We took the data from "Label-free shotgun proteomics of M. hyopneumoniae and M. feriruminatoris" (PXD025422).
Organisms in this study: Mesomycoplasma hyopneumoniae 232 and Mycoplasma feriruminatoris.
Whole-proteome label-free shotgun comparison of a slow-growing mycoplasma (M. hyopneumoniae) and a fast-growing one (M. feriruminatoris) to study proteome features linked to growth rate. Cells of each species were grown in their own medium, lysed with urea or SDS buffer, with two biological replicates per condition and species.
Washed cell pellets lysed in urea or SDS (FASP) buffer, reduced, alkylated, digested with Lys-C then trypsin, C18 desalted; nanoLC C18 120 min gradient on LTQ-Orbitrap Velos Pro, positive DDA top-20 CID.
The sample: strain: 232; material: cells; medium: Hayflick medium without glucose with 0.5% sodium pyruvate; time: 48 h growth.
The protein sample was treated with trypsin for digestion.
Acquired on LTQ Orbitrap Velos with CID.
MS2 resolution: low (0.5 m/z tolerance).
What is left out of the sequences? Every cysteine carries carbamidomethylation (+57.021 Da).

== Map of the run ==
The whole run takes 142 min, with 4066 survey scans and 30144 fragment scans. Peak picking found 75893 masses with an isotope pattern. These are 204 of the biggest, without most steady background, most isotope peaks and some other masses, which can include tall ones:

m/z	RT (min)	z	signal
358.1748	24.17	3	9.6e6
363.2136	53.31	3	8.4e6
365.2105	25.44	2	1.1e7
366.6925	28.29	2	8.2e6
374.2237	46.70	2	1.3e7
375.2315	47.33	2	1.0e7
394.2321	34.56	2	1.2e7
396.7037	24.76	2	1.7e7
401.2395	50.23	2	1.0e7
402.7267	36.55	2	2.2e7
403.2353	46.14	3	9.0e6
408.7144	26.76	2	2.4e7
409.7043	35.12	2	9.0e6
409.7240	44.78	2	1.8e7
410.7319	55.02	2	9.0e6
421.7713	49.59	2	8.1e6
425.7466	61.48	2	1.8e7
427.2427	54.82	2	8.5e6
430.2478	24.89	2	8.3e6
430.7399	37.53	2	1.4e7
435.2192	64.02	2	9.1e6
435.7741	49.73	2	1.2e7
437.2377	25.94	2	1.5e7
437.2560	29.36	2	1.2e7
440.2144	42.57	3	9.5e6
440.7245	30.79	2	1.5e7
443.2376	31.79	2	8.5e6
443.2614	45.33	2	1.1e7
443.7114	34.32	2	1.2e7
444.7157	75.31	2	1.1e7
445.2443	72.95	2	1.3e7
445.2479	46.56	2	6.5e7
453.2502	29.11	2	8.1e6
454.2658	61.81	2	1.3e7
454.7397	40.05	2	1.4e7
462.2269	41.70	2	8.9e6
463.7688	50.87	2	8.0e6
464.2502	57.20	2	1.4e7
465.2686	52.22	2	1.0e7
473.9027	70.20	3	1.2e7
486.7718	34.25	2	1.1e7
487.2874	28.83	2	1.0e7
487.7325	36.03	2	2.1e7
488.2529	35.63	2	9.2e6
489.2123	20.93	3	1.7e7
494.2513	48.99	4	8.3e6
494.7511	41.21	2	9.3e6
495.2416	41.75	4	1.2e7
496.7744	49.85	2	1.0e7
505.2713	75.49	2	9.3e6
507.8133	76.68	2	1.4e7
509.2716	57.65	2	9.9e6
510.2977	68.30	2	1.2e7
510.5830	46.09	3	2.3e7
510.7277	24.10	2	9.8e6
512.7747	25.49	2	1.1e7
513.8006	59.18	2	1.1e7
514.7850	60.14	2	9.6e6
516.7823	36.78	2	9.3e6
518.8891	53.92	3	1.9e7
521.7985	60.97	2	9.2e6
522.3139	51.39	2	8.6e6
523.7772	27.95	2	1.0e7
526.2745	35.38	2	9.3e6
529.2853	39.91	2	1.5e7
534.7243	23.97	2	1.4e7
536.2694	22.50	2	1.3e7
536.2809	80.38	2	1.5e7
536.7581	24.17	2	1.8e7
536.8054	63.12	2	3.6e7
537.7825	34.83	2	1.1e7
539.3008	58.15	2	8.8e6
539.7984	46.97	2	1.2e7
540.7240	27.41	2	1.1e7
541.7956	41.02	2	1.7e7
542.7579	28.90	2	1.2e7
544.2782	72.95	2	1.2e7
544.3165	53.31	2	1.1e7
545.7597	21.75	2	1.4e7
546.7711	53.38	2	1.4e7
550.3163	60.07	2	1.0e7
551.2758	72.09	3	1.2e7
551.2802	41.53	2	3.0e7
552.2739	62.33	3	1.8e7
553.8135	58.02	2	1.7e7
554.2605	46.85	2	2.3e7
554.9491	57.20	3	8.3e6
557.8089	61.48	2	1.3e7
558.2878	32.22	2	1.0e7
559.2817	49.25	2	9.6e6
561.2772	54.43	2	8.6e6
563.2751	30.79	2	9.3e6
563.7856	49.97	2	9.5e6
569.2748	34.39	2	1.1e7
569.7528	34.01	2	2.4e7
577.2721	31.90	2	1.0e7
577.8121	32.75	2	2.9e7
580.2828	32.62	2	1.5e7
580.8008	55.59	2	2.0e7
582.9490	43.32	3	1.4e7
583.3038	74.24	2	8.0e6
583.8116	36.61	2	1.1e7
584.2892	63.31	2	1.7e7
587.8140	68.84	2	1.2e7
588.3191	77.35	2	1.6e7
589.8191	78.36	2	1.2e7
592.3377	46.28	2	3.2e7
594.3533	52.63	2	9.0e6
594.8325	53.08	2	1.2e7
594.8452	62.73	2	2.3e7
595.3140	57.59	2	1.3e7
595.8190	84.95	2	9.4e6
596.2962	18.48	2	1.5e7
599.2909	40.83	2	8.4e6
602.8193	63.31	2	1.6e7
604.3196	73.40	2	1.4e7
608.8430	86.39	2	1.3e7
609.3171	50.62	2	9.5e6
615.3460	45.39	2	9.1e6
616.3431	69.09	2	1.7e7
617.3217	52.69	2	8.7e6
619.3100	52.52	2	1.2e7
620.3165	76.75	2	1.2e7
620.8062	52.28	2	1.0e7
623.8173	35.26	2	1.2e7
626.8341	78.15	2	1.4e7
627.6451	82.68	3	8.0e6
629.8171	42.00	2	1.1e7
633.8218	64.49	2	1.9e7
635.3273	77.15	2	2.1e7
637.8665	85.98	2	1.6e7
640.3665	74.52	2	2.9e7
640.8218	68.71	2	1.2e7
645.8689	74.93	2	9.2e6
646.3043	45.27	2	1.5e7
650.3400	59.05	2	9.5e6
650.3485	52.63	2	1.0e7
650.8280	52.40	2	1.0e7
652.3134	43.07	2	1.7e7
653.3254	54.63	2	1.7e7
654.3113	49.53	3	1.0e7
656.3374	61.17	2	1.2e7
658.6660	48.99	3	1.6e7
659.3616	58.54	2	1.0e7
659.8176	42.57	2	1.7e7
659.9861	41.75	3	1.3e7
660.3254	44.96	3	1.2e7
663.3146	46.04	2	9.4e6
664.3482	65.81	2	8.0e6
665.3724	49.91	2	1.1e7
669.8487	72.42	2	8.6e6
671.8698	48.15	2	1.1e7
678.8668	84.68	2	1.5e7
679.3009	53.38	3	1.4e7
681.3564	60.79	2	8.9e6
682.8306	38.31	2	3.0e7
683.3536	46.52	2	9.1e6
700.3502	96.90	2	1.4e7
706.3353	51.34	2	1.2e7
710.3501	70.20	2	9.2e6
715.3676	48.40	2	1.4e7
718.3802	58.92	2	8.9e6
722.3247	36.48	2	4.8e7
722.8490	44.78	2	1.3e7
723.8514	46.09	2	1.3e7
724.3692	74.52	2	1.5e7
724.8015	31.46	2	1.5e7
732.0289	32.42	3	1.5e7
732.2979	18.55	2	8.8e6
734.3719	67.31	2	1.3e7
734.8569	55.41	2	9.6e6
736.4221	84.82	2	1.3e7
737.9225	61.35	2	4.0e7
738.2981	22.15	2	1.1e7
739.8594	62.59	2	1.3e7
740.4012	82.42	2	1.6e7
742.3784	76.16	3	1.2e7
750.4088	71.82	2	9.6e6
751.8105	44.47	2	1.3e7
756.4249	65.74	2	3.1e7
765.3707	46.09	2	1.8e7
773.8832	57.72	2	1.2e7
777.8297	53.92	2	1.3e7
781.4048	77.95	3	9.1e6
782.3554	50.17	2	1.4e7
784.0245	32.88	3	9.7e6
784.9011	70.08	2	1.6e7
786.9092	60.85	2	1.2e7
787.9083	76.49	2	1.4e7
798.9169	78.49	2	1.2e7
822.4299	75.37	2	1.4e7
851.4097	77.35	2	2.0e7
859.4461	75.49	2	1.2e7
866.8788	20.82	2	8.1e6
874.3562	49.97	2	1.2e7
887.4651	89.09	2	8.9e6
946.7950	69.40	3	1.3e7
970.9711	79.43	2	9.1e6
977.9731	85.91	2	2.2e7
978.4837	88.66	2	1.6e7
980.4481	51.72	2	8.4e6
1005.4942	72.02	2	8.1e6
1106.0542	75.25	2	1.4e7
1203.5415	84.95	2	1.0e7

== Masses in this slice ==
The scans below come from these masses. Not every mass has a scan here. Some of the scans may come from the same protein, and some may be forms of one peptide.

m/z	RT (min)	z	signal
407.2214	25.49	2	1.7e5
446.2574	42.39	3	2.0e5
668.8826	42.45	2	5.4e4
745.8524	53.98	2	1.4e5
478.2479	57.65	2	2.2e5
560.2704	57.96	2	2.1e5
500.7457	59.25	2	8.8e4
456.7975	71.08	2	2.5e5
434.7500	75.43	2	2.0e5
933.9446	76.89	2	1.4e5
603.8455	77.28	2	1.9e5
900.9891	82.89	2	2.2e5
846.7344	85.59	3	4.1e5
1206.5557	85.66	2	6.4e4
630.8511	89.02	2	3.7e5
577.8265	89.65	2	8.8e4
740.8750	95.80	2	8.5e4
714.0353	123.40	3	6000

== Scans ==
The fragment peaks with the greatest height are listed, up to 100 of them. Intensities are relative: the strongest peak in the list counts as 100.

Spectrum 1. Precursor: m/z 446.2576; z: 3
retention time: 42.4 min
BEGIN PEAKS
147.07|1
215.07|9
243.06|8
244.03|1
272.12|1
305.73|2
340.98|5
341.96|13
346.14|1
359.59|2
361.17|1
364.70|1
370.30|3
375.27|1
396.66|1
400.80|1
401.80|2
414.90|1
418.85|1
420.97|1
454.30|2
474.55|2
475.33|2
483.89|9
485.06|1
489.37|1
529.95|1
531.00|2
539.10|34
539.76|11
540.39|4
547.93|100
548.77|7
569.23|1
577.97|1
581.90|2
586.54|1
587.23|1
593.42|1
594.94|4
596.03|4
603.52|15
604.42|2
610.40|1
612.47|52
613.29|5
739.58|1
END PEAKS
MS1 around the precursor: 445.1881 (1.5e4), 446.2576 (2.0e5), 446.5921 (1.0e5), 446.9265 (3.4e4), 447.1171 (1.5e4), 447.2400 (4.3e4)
Best match: LEQNLERPPLK
ID confidence: confident, 99%
Not ruled out: none close
Protein: DNA polymerase III subunit gamma/tau (dnaX, Q601S8, Mesomycoplasma hyopneumoniae)
Ions assigned: y6²⁺ (370.30), y8²⁺ (483.89), y9²⁺ (547.93), y10²⁺ (612.47), b9²⁺ (539.76), y10-H2O²⁺ (603.52), a2 (215.07)

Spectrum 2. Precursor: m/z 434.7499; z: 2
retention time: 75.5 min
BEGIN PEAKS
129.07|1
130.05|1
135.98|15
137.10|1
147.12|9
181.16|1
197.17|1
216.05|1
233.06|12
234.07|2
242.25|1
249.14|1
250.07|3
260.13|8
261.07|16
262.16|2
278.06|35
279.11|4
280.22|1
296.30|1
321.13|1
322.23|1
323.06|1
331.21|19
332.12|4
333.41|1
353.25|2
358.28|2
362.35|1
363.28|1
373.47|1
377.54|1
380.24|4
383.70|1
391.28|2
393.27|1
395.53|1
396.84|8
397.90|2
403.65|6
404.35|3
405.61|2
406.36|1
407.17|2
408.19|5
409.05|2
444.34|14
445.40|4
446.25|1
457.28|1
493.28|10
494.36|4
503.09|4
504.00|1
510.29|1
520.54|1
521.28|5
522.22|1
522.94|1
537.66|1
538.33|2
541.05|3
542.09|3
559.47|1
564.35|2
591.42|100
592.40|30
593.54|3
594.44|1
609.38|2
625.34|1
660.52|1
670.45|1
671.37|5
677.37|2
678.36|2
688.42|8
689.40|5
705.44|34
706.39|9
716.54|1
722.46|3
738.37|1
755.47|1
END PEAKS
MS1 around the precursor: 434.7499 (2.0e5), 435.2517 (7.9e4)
Best match: YNFLALK
ID confidence: confident, 99%
Not ruled out: none close
Protein: DNA polymerase III subunit gamma/tau (dnaX, Q601S8, Mesomycoplasma hyopneumoniae)
Ions assigned: y1 (147.12), y3 (331.21), y4 (444.34), y5 (591.42), y6 (705.44), b2 (278.06), b5 (609.38), b6 (722.46), y6-NH3 (688.42), b2-NH3 (261.07), b3-NH3 (408.19), b4-NH3 (521.28), a2 (250.07), b2-H2O or y2 (260.13), b3-NH3 13C (409.05), y4 13C (445.40), b4-NH3 13C (522.22), y5 13C (592.40), y6-NH3 13C (689.40), y6 13C (706.39)

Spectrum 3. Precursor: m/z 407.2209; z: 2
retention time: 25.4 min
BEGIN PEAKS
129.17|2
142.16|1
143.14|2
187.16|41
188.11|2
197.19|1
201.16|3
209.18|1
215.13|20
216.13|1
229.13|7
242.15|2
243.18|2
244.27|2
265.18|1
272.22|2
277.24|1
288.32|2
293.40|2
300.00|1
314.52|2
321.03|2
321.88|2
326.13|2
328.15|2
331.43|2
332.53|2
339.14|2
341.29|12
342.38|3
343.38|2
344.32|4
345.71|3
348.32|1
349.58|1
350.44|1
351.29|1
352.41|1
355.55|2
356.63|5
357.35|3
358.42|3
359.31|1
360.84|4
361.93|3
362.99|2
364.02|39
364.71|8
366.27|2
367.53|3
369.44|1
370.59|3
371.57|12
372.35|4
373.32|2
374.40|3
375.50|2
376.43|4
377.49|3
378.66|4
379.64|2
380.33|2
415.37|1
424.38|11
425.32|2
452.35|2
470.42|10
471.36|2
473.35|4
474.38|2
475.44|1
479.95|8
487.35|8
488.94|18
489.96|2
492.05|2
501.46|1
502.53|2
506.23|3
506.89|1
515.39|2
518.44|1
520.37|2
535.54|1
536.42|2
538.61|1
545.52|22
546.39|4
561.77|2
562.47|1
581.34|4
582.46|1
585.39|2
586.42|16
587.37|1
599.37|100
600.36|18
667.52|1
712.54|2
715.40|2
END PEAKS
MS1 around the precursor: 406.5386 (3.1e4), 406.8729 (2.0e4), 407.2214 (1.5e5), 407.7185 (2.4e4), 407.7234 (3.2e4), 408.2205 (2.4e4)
Best match: TLEEPPK
ID confidence: confident, 99%
Not ruled out: none close
Protein: DNA polymerase III subunit gamma/tau (dnaX, Q601S8, Mesomycoplasma hyopneumoniae)
Ions assigned: y3 (341.29), y4 (470.42), y5 (599.37), y6 (712.54), b2 (215.13), b3 (344.32), b4 (473.35), y1-H2O (129.17), y4-H2O (452.35), y5-H2O (581.34), a2 (187.16), y4 13C (471.36), y5-H2O 13C (582.46), y5 13C (600.36)

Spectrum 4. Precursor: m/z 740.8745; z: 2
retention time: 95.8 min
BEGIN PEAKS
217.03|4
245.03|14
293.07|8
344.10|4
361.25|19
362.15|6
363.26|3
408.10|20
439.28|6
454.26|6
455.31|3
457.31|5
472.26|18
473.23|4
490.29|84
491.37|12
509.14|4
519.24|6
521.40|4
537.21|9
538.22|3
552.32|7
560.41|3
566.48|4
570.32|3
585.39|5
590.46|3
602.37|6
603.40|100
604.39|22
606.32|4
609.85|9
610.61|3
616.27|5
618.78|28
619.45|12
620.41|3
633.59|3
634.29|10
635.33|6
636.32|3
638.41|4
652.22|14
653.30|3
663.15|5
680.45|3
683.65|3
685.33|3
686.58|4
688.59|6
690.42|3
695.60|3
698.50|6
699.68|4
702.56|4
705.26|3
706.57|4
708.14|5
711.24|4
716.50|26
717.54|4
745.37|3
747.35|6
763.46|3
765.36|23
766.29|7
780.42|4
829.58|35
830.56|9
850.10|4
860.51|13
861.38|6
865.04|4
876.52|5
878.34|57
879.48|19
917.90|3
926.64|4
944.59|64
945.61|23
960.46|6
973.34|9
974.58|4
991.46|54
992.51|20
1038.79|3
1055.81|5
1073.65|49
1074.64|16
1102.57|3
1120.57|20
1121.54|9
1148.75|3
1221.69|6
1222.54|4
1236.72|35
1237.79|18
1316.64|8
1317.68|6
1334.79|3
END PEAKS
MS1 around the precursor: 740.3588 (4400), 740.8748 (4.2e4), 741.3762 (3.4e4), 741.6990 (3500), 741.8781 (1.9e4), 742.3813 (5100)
Best match: DEYEDLLIETIK
ID confidence: confident, 99%
Not ruled out: none close
Protein: DNA polymerase III subunit gamma/tau (dnaX, Q601S8, Mesomycoplasma hyopneumoniae)
Ions assigned: y3 (361.25), y4 (490.29), y5 (603.40), y6 (716.50), y7 (829.58), y8 (944.59), y9 (1073.65), y10 (1236.72), y10²⁺ (618.78), b2 (245.03), b3 (408.10), b4 (537.21), b5 (652.22), b6 (765.36), b7 (878.34), b8 (991.46), b9 (1120.57), b10 (1221.69), b11 (1334.79), y4-H2O (472.26), y5-H2O (585.39), y6-H2O (698.50), y8-H2O (926.64), y10-H2O²⁺ (609.85), b4-H2O (519.24), b5-H2O (634.29), b6-H2O (747.35), b7-H2O (860.51), b9-H2O (1102.57), b11-H2O (1316.64), a2 (217.03), a4 (509.14), y3 13C (362.15), y4 13C (491.37), b4 13C (538.22), y5 13C (604.39), b5 13C (653.30), y6 13C (717.54), b6 13C (766.29), y7 13C (830.56), b7-H2O 13C (861.38), b7 13C (879.48), y8 13C (945.61), b8 13C (992.51), y9 13C (1074.64), b9 13C (1121.54), b10 13C (1222.54), y10 13C (1237.79), b11-H2O 13C (1317.68)

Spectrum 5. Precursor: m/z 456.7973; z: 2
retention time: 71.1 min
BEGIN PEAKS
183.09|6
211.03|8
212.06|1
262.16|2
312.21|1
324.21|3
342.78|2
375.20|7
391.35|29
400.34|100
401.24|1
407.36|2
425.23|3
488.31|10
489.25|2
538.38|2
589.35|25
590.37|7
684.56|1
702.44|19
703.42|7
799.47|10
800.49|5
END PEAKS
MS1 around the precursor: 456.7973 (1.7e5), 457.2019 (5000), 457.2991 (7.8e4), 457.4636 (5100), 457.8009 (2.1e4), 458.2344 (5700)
Best match: IPLTILSR
ID confidence: confident, 99%
Not ruled out: none close
Protein: DNA polymerase III subunit gamma/tau (dnaX, Q601S8, Mesomycoplasma hyopneumoniae)
Ions assigned: y2 (262.16), y3 (375.20), y4 (488.31), y5 (589.35), y6 (702.44), y7 (799.47), y7²⁺ (400.34), b2 (211.03), b3 (324.21), b4 (425.23), b5 (538.38), y6-H2O²⁺ (342.78), y7-H2O²⁺ (391.35), a2 (183.09), y4 13C (489.25), y5 13C (590.37), y6 13C (703.42), y7 13C (800.49)

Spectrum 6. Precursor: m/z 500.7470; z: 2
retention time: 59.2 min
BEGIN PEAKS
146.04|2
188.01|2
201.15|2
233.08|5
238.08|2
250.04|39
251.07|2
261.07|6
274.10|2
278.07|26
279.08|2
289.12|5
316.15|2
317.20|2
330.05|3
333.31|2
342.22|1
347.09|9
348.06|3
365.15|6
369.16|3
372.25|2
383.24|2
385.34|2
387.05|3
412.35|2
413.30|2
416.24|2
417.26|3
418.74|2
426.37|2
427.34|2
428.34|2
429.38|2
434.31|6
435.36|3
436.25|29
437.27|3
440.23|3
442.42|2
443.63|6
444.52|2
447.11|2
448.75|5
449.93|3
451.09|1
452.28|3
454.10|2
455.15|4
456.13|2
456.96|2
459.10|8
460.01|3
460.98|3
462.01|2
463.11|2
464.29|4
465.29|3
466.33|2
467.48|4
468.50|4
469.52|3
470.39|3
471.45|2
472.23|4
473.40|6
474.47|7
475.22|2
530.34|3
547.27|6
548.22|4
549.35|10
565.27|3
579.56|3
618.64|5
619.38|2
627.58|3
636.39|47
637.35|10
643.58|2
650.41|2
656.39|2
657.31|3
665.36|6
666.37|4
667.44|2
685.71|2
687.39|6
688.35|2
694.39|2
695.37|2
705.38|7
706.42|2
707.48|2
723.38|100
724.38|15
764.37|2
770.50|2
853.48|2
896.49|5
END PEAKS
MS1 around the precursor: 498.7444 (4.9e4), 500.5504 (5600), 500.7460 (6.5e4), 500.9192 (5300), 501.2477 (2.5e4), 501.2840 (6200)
Best match: NYSSIFNR
ID confidence: confident, 99%
Not ruled out: none close
Protein: DNA polymerase III subunit gamma/tau (dnaX, Q601S8, Mesomycoplasma hyopneumoniae)
Ions assigned: y2 (289.12), y3 (436.25), y4 (549.35), y5 (636.39), y6 (723.38), b2 (278.07), b3 (365.15), b4 (452.28), b5 (565.27), y6-H2O (705.38), b2-NH3 (261.07), b3-H2O (347.09), b5-H2O (547.27), a2 (250.04), y3 13C (437.27), y5 13C (637.35), y6 13C (724.38)

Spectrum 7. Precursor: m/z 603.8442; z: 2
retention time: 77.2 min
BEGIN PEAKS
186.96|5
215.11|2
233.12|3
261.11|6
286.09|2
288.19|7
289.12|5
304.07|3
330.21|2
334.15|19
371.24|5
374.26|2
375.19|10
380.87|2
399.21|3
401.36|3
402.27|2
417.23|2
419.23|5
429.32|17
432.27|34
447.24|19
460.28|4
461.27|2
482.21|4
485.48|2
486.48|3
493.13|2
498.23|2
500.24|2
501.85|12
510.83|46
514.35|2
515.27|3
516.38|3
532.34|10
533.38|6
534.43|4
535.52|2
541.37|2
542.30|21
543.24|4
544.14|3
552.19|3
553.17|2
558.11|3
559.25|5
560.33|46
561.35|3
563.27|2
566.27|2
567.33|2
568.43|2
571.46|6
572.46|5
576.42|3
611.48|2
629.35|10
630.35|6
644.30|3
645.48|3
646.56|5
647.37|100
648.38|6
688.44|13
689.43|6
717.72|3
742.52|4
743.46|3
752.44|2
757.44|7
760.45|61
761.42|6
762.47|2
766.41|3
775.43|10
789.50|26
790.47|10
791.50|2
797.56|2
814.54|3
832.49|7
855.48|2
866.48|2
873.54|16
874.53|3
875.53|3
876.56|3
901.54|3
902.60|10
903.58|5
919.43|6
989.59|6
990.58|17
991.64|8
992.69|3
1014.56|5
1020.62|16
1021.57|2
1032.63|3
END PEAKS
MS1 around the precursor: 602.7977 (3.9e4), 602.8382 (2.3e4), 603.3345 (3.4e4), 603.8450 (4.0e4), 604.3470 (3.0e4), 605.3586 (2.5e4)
Best match: SVFLLSQGSLR
ID confidence: confident, 99%
Not ruled out: none close
Protein: DNA polymerase III subunit gamma/tau (dnaX, Q601S8, Mesomycoplasma hyopneumoniae)
Ions assigned: y2 (288.19), y3 (375.19), y4 (432.27), y5 (560.33), y6 (647.37), y7 (760.45), y8 (873.54), y9 (1020.62), y9²⁺ (510.83), b3 (334.15), b4 (447.24), b7 (775.43), b8 (832.49), b9 (919.43), b10 (1032.63), y8-H2O (855.48), y9-H2O²⁺ (501.85), b4-H2O (429.32), b7-H2O (757.44), b8-H2O (814.54), b9-H2O (901.54), b10-H2O (1014.56), a4 (419.23), a5 (532.34), b5-H2O or y5-H2O (542.30), b6-H2O or y6-H2O (629.35), y5 13C (561.35), y6 13C (648.38), y7 13C (761.42), y8 13C (874.53), y9 13C (1021.57)

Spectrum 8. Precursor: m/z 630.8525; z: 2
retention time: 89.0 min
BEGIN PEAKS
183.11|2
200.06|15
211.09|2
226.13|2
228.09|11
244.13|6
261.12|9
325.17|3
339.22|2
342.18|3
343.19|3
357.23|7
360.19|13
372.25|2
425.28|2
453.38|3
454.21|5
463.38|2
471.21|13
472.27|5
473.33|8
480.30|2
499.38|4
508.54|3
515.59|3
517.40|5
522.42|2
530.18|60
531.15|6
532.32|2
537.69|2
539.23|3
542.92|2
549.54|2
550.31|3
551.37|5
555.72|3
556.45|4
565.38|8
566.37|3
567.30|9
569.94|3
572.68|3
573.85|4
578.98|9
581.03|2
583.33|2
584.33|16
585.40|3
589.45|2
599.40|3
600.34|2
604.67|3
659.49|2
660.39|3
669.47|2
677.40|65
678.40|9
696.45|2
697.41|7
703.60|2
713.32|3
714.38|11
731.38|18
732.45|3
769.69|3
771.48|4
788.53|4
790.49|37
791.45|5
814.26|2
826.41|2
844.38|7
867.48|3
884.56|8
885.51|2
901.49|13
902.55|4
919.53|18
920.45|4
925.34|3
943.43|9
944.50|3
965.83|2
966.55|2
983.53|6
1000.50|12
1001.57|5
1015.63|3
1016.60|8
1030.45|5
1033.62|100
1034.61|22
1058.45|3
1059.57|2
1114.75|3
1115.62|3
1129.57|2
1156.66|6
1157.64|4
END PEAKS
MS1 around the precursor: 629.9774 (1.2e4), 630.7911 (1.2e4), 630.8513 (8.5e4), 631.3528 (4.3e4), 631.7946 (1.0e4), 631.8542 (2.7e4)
Best match: NINELFGLVNK
ID confidence: confident, 99%
Not ruled out: none close
Protein: DNA polymerase III subunit gamma/tau (dnaX, Q601S8, Mesomycoplasma hyopneumoniae)
Ions assigned: y2 (261.12), y3 (360.19), y4 (473.33), y5 (530.18), y6 (677.40), y6²⁺ (339.22), y7 (790.49), y8 (919.53), y9 (1033.62), y10²⁺ (573.85), b2 (228.09), b4 (471.21), b5 (584.33), b6 (731.38), b7 (788.53), b8 (901.49), b9 (1000.50), b10 (1114.75), y2-NH3 (244.13), y6-NH3 (660.39), y9-H2O (1015.63), y9-NH3 (1016.60), b2-NH3 (211.09), b3-NH3 (325.17), b4-NH3 (454.21), b5-NH3 (567.30), b6-H2O (713.32), b6-NH3 (714.38), b9-NH3 (983.53), a2 (200.06), b4 13C (472.27), y5 13C (531.15), b5 13C (585.40), y6 13C (678.40), b6 13C (732.45), y7 13C (791.45), y8 13C (920.45), b9 13C (1001.57), y9 13C (1034.61)

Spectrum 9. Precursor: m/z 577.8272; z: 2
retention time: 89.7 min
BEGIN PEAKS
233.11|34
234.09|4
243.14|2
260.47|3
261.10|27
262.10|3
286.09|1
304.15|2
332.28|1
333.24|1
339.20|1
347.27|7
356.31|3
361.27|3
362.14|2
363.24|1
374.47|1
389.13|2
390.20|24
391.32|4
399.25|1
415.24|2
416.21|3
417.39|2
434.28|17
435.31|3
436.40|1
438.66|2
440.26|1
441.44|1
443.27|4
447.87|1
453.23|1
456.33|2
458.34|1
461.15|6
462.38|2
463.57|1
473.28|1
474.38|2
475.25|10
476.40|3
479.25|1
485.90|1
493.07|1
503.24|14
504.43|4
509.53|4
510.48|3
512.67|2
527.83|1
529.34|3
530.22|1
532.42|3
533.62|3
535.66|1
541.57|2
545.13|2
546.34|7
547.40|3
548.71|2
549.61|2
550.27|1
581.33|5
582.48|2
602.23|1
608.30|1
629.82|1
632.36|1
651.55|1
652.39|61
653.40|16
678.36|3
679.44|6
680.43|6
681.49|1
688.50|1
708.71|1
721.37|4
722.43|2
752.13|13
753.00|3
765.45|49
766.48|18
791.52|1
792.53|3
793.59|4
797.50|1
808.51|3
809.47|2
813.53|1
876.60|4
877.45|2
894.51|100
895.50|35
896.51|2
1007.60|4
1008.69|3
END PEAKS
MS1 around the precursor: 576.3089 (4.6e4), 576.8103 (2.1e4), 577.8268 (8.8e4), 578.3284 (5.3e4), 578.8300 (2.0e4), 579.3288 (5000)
Best match: FLEIAFSSLK
ID confidence: confident, 99%
Not ruled out: none close
Protein: DNA polymerase III subunit gamma/tau (dnaX, Q601S8, Mesomycoplasma hyopneumoniae)
Ions assigned: y3 (347.27), y4 (434.28), y5 (581.33), y6 (652.39), y7 (765.45), y8 (894.51), y9 (1007.60), b2 (261.10), b3 (390.20), b4 (503.24), b6 (721.37), b7 (808.51), y4-H2O (416.21), a2 (233.11), a4 (475.25), a5 (546.34), b3 13C (391.32), y4 13C (435.31), y5 13C (582.48), y6 13C (653.40), b6 13C (722.43), y7 13C (766.48), b7 13C (809.47)

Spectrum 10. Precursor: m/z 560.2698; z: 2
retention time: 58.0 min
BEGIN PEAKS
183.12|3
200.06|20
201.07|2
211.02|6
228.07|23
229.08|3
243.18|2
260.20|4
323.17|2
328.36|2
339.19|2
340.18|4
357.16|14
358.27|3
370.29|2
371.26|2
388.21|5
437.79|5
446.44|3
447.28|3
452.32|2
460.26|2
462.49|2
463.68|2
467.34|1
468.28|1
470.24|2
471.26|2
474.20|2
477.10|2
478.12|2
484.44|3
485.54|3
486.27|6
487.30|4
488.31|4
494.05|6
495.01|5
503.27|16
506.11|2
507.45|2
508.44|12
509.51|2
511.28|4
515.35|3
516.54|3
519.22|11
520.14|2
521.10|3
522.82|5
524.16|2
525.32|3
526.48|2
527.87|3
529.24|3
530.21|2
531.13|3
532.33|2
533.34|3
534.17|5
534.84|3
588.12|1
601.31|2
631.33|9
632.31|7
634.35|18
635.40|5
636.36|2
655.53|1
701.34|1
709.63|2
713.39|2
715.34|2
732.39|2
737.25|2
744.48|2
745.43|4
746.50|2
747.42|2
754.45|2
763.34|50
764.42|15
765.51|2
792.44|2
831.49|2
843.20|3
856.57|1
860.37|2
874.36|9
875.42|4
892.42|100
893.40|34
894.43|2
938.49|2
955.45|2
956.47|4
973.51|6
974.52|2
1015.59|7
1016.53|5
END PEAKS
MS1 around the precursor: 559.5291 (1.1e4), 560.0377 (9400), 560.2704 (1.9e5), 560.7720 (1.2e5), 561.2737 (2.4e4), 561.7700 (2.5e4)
Best match: NLEEDMQIK
ID confidence: confident, 99%
Not ruled out: none close
Protein: DNA polymerase III subunit gamma/tau (dnaX, Q601S8, Mesomycoplasma hyopneumoniae)
Ions assigned: y2 (260.20), y3 (388.21), y4 (519.22), y5 (634.35), y6 (763.34), y7 (892.42), y8²⁺ (503.27), b2 (228.07), b3 (357.16), b4 (486.27), b5 (601.31), b7 (860.37), b8 (973.51), y6-H2O (745.43), y7-H2O (874.36), b2-NH3 (211.02), b3-NH3 (340.18), b6-NH3 (715.34), b8-NH3 (956.47), a2 (200.06), b3 13C (358.27), y4 13C (520.14), y5 13C (635.40), y6-H2O 13C (746.50), y6 13C (764.42), y7 13C (893.40), b8 13C (974.52)

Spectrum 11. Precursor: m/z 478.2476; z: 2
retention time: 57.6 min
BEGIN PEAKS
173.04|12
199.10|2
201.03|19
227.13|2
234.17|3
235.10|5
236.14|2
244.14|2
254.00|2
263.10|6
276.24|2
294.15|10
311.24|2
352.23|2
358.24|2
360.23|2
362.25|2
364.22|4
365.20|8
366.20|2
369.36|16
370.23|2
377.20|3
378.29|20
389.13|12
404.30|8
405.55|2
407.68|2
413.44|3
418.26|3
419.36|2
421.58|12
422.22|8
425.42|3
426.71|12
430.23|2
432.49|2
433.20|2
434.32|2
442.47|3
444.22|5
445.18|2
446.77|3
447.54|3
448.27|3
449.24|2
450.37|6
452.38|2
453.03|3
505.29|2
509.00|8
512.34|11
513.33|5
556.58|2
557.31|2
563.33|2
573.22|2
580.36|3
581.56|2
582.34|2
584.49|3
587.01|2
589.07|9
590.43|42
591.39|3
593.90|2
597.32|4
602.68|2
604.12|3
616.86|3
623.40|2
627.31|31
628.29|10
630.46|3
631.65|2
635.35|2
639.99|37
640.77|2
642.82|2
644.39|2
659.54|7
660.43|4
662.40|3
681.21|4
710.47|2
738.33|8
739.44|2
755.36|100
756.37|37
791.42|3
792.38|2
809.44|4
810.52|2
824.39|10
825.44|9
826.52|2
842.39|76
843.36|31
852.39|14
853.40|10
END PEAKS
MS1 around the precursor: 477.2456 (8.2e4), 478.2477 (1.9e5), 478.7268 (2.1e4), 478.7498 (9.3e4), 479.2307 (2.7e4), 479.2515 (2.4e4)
Best match: ISQDFAFK
ID confidence: confident, 99%
Not ruled out: none close
Protein: DNA polymerase III subunit gamma/tau (dnaX, Q601S8, Mesomycoplasma hyopneumoniae)
Ions assigned: y2 (294.15), y3 (365.20), y4 (512.34), y5 (627.31), y6 (755.36), y6²⁺ (378.29), y7 (842.39), y7²⁺ (421.58), b2 (201.03), b4 (444.22), b6 (662.40), b7 (809.44), y6-NH3 (738.33), y6-H2O²⁺ (369.36), y7-H2O (824.39), b3-H2O (311.24), b5-H2O (573.22), b6-H2O (644.39), b7-H2O (791.42), a2 (173.04), y3 13C (366.20), y4 13C (513.33), y5 13C (628.29), y6-NH3 13C (739.44), y6 13C (756.37), b7 13C (810.52), y7 13C (843.36)

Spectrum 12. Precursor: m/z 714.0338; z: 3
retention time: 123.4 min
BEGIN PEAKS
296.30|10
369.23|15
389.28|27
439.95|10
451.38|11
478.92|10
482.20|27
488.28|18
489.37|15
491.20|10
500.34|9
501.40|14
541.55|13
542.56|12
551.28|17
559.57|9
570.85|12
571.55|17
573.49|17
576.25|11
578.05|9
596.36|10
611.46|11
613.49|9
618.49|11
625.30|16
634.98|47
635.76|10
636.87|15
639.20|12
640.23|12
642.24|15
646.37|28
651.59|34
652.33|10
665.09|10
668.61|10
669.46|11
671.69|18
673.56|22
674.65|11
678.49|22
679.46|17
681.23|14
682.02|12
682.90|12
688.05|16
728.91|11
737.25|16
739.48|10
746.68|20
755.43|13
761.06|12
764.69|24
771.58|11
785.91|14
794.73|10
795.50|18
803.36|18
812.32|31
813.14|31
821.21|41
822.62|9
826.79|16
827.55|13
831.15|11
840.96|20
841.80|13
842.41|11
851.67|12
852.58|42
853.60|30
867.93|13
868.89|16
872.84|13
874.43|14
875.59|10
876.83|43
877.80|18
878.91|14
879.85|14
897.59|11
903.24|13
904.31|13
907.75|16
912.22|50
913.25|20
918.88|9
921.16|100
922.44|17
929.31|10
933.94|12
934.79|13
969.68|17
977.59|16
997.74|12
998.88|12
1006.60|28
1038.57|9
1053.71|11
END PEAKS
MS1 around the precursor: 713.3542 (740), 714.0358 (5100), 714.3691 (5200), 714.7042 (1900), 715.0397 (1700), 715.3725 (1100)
Best match: DAISILEQVATFGSGYVNQK
ID confidence: confident, 99%
Not ruled out: none close
Protein: DNA polymerase III subunit gamma/tau (dnaX, Q601S8, Mesomycoplasma hyopneumoniae)
Ions assigned: y3 (389.28), y4 (488.28), y5 (651.59), y7 (795.50), y8 (852.58), y14²⁺ (764.69), y15²⁺ (821.21), y17²⁺ (921.16), y18²⁺ (977.59), b5 (500.34), b6 (613.49), b9 (969.68), b11²⁺ (571.55), b13²⁺ (673.56), b17²⁺ (876.83), b19²⁺ (997.74), y17-H2O²⁺ (912.22)

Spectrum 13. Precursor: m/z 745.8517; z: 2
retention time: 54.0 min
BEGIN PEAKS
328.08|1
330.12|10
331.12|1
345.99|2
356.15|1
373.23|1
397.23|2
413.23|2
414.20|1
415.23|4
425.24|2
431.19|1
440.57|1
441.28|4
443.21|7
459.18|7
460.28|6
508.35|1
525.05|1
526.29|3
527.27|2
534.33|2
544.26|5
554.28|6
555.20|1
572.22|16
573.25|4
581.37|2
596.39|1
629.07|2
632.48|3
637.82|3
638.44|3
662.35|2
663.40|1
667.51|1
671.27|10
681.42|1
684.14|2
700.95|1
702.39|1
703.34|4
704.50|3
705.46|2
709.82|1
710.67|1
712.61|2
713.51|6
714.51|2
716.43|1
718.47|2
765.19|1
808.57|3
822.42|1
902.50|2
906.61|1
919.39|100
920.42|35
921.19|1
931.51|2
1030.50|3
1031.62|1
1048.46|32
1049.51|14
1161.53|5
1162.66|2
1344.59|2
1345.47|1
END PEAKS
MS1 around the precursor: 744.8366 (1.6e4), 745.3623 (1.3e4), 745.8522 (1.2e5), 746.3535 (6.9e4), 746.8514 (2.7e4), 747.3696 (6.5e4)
Best match: TDLIEPCQNCIK
ID confidence: confident, 99%
Not ruled out: none close
Protein: DNA polymerase III subunit gamma/tau (dnaX, Q601S8, Mesomycoplasma hyopneumoniae)
Ions assigned: y4 (534.33), y5 (662.35), y7 (919.39), y8 (1048.46), y9 (1161.53), y10²⁺ (637.82), b3 (330.12), b4 (443.21), b5 (572.22), b11 (1344.59), y7-NH3 (902.50), y8-H2O (1030.50), b5-H2O (554.28), a4 (415.23), a5 (544.26), b5-H2O 13C (555.20), b5 13C (573.25), y5 13C (663.40), y7 13C (920.42), y8-H2O 13C (1031.62), y8 13C (1049.51), y9 13C (1162.66), b11 13C (1345.47)

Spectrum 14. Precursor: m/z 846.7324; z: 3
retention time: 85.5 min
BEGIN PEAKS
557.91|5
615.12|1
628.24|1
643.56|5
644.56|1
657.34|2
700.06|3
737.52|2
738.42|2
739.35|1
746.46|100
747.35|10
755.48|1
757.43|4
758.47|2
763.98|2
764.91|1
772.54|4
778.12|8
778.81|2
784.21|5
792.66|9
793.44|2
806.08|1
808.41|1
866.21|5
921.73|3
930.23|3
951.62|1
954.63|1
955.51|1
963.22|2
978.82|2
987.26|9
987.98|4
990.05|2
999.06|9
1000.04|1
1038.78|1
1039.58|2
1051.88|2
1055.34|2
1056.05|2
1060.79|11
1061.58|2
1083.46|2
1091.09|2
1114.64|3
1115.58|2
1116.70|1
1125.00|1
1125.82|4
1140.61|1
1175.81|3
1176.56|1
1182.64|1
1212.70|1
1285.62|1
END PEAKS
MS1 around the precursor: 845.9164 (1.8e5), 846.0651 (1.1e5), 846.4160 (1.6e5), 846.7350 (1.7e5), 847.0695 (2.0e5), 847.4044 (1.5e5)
Best match: STTEFNQFGQIGNPFIETENHK
ID confidence: confident, 99%
Not ruled out: none close
Protein: DNA polymerase III subunit gamma/tau (dnaX, Q601S8, Mesomycoplasma hyopneumoniae)
Ions assigned: y6 (757.43), y9 (1114.64), y9²⁺ (557.91), y11²⁺ (643.56), y12²⁺ (700.06), y13²⁺ (763.98), y14²⁺ (792.66), y15²⁺ (866.21), y16²⁺ (930.23), y17²⁺ (987.26), y18²⁺ (1060.79), y20²⁺ (1175.81), y6 13C (758.47), y9 13C (1115.58)

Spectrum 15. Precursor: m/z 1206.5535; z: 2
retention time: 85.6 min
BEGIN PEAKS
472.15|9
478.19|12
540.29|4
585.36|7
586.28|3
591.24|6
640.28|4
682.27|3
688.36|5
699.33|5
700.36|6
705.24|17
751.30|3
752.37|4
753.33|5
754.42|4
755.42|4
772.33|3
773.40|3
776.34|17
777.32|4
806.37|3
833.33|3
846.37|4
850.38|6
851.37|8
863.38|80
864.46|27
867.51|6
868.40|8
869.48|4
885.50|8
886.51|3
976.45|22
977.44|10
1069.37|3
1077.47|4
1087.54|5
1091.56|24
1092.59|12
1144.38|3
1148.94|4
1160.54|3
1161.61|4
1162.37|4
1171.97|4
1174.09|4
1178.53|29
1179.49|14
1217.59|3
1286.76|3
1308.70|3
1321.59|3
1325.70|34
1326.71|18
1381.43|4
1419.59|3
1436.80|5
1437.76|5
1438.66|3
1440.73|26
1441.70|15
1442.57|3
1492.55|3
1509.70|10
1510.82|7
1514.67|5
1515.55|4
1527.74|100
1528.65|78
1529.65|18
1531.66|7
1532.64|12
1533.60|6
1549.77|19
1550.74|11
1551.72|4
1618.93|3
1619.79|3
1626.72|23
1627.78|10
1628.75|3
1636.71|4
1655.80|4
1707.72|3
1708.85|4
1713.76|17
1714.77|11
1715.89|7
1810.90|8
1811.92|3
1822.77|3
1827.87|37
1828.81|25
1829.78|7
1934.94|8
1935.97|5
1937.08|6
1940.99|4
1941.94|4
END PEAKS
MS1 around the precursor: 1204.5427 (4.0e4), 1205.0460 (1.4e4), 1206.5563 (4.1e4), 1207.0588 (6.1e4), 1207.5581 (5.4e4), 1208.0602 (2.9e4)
Best match: IDENINSVSDFSDISANLSEDK
ID confidence: confident, 99%
Not ruled out: none close
Protein: DNA polymerase III subunit gamma/tau (dnaX, Q601S8, Mesomycoplasma hyopneumoniae)
Ions assigned: y4 (478.19), y5 (591.24), y6 (705.24), y7 (776.34), y8 (863.38), y9 (976.45), y10 (1091.56), y11 (1178.53), y12 (1325.70), y13 (1440.73), y14 (1527.74), y15 (1626.72), y16 (1713.76), y17 (1827.87), y18 (1940.99), b4 (472.15), b5 (585.36), b6 (699.33), b8 (885.50), b10 (1087.54), b12 (1321.59), b14 (1549.77), b15 (1636.71), b16 (1707.72), b18 (1934.94), y6-NH3 (688.36), y8-NH3 (846.37), y11-H2O (1160.54), y14-H2O (1509.70), b6-NH3 (682.27), b8-H2O (867.51), b8-NH3 (868.40), b10-H2O (1069.37), b11-NH3 (1217.59), b13-NH3 (1419.59), b14-H2O (1531.66), b14-NH3 (1532.64), b5 13C (586.28), y7 13C (777.32), y8 13C (864.46), b8-NH3 13C (869.48), b8 13C (886.51), y9 13C (977.44), y11 13C (1179.49), y12 13C (1326.71), y13 13C (1441.70), y14-H2O 13C (1510.82), y14 13C (1528.65), b14-NH3 13C (1533.60), b14 13C (1550.74), y15 13C (1627.78), y16 13C (1714.77), y17 13C (1828.81), b18 13C (1935.97), y18 13C (1941.94)

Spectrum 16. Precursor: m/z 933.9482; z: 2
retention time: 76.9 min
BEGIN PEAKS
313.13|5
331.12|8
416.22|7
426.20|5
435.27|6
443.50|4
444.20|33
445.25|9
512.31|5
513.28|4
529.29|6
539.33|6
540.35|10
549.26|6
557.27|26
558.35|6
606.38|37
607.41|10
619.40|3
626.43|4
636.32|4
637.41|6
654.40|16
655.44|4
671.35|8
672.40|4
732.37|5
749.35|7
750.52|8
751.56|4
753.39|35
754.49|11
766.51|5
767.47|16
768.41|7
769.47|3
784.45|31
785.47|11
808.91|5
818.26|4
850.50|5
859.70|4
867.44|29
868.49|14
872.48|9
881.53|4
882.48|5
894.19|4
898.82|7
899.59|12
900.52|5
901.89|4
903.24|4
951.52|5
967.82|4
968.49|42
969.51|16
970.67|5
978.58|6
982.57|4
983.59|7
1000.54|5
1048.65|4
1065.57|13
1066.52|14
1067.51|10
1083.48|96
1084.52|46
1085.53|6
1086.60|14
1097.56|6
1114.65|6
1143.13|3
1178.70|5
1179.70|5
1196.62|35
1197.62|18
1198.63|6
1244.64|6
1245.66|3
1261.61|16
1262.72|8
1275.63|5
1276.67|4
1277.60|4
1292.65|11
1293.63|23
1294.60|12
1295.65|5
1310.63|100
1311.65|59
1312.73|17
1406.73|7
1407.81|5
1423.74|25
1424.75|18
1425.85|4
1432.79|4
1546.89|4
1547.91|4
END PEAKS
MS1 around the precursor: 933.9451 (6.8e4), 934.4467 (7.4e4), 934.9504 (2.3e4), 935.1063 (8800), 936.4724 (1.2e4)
Best match: DTNLINLDTNFGNNSSK
ID confidence: confident, 99%
Not ruled out: none close
Protein: DNA polymerase III subunit gamma/tau (dnaX, Q601S8, Mesomycoplasma hyopneumoniae)
Ions assigned: y4 (435.27), y5 (549.26), y6 (606.38), y7 (753.39), y8 (867.44), y9 (968.49), y10 (1083.48), y11 (1196.62), y12 (1310.63), y13 (1423.74), b3 (331.12), b4 (444.20), b5 (557.27), b6 (671.35), b7 (784.45), b8 (899.59), b9 (1000.54), b10 (1114.65), b11 (1261.61), b13 (1432.79), b14 (1546.89), y8-NH3 (850.50), y9-NH3 (951.52), y10-H2O (1065.57), y10-NH3 (1066.52), y12-H2O (1292.65), y12-NH3 (1293.63), y13-NH3 (1406.73), b3-H2O (313.13), b4-H2O (426.20), b5-H2O (539.33), b5-NH3 (540.35), b6-NH3 (654.40), b7-H2O (766.51), b7-NH3 (767.47), b8-H2O (881.53), b8-NH3 (882.48), b9-H2O (982.57), b9-NH3 (983.59), b10-NH3 (1097.56), b11-NH3 (1244.64), a4 (416.22), a5 (529.29), a10 (1086.60), b4 13C (445.25), b5 13C (558.35), y6 13C (607.41), b6-NH3 13C (655.44), b6 13C (672.40), y7 13C (754.49), b7-NH3 13C (768.41), b7 13C (785.47), y8 13C (868.49), b8 13C (900.52), y9 13C (969.51), y10-NH3 13C (1067.51), y10 13C (1084.52), y11 13C (1197.62), b11-NH3 13C (1245.66), b11 13C (1262.72), y12-NH3 13C (1294.60), y12 13C (1311.65), y13-NH3 13C (1407.81), y13 13C (1424.75), b14 13C (1547.91)

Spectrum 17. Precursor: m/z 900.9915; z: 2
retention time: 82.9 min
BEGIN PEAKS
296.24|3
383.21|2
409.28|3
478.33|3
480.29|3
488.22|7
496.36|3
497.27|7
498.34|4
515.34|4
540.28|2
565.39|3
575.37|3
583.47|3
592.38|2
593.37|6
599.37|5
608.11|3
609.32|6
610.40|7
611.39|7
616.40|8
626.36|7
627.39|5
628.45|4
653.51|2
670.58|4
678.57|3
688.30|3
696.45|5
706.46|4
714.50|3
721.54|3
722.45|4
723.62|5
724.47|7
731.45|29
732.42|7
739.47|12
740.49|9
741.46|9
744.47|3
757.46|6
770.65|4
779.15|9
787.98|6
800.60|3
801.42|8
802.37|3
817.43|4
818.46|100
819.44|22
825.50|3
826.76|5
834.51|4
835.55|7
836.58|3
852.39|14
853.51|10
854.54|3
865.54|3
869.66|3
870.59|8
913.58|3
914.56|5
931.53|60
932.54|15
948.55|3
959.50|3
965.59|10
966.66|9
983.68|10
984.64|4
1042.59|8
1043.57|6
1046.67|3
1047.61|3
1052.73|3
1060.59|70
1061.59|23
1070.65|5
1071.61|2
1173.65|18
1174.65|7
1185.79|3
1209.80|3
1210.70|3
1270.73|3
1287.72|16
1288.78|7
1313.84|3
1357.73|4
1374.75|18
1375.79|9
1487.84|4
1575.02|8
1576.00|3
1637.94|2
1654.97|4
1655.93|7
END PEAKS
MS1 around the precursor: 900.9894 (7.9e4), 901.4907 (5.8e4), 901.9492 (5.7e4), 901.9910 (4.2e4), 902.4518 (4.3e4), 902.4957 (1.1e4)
Best match: ILSLSNLEISDQNNIK
ID confidence: confident, 99%
Not ruled out: none close
Protein: DNA polymerase III subunit gamma/tau (dnaX, Q601S8, Mesomycoplasma hyopneumoniae)
Ions assigned: y5 (616.40), y6 (731.45), y7 (818.46), y8 (931.53), y9 (1060.59), y10 (1173.65), y11 (1287.72), y12 (1374.75), y13 (1487.84), y13²⁺ (744.47), y14²⁺ (787.98), b6 (628.45), b7 (741.46), b8 (870.59), b9 (983.68), b10 (1070.65), b11 (1185.79), b12 (1313.84), b15 (1654.97), y5-NH3 (599.37), y7-NH3 (801.42), y8-H2O (913.58), y8-NH3 (914.56), y11-NH3 (1270.73), y12-NH3 (1357.73), y14-H2O²⁺ (779.15), b3-H2O (296.24), b4-H2O (409.28), b5-H2O (496.36), b6-H2O (610.40), b6-NH3 (611.39), b7-NH3 (724.47), b9-H2O (965.59), b10-H2O (1052.73), b15-NH3 (1637.94), y6 13C (732.42), y7-NH3 13C (802.37), y7 13C (819.44), y8 13C (932.54), b9 13C (984.64), y9 13C (1061.59), b10 13C (1071.61), y10 13C (1174.65), y11 13C (1288.78), y12 13C (1375.79)

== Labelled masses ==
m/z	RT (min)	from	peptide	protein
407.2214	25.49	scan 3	TLEEPPK	dnaX
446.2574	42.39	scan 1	LEQNLERPPLK	dnaX
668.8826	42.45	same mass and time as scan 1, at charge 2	LEQNLERPPLK	dnaX
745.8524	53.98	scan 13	TDLIEPCQNCIK	dnaX
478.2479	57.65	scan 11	ISQDFAFK	dnaX
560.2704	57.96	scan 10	NLEEDMQIK	dnaX
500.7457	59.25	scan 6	NYSSIFNR	dnaX
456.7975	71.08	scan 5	IPLTILSR	dnaX
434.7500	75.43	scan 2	YNFLALK	dnaX
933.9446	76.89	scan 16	DTNLINLDTNFGNNSSK	dnaX
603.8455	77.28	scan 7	SVFLLSQGSLR	dnaX
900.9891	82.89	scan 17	ILSLSNLEISDQNNIK	dnaX
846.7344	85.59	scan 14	STTEFNQFGQIGNPFIETENHK	dnaX
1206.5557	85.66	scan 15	IDENINSVSDFSDISANLSEDK	dnaX
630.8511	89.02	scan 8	NINELFGLVNK	dnaX
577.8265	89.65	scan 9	FLEIAFSSLK	dnaX
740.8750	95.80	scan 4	DEYEDLLIETIK	dnaX
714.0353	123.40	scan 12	DAISILEQVATFGSGYVNQK	dnaX

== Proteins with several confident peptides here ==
- Scans 1, 2, 3, 4, 5, 6, 7, 8, 9, 10, 11, 12, 13, 14, 15, 16 and 17: 17 peptides of DNA polymerase III subunit gamma/tau (dnaX, Q601S8, Mesomycoplasma hyopneumoniae). These scans cover residues 77-88, 148-154, 168-175, 179-185, 211-252, 323-340, 359-374, 427-435, 439-446, 448-458, 465-486, 517-538, 549-565 and 646-657 of its 726 residues.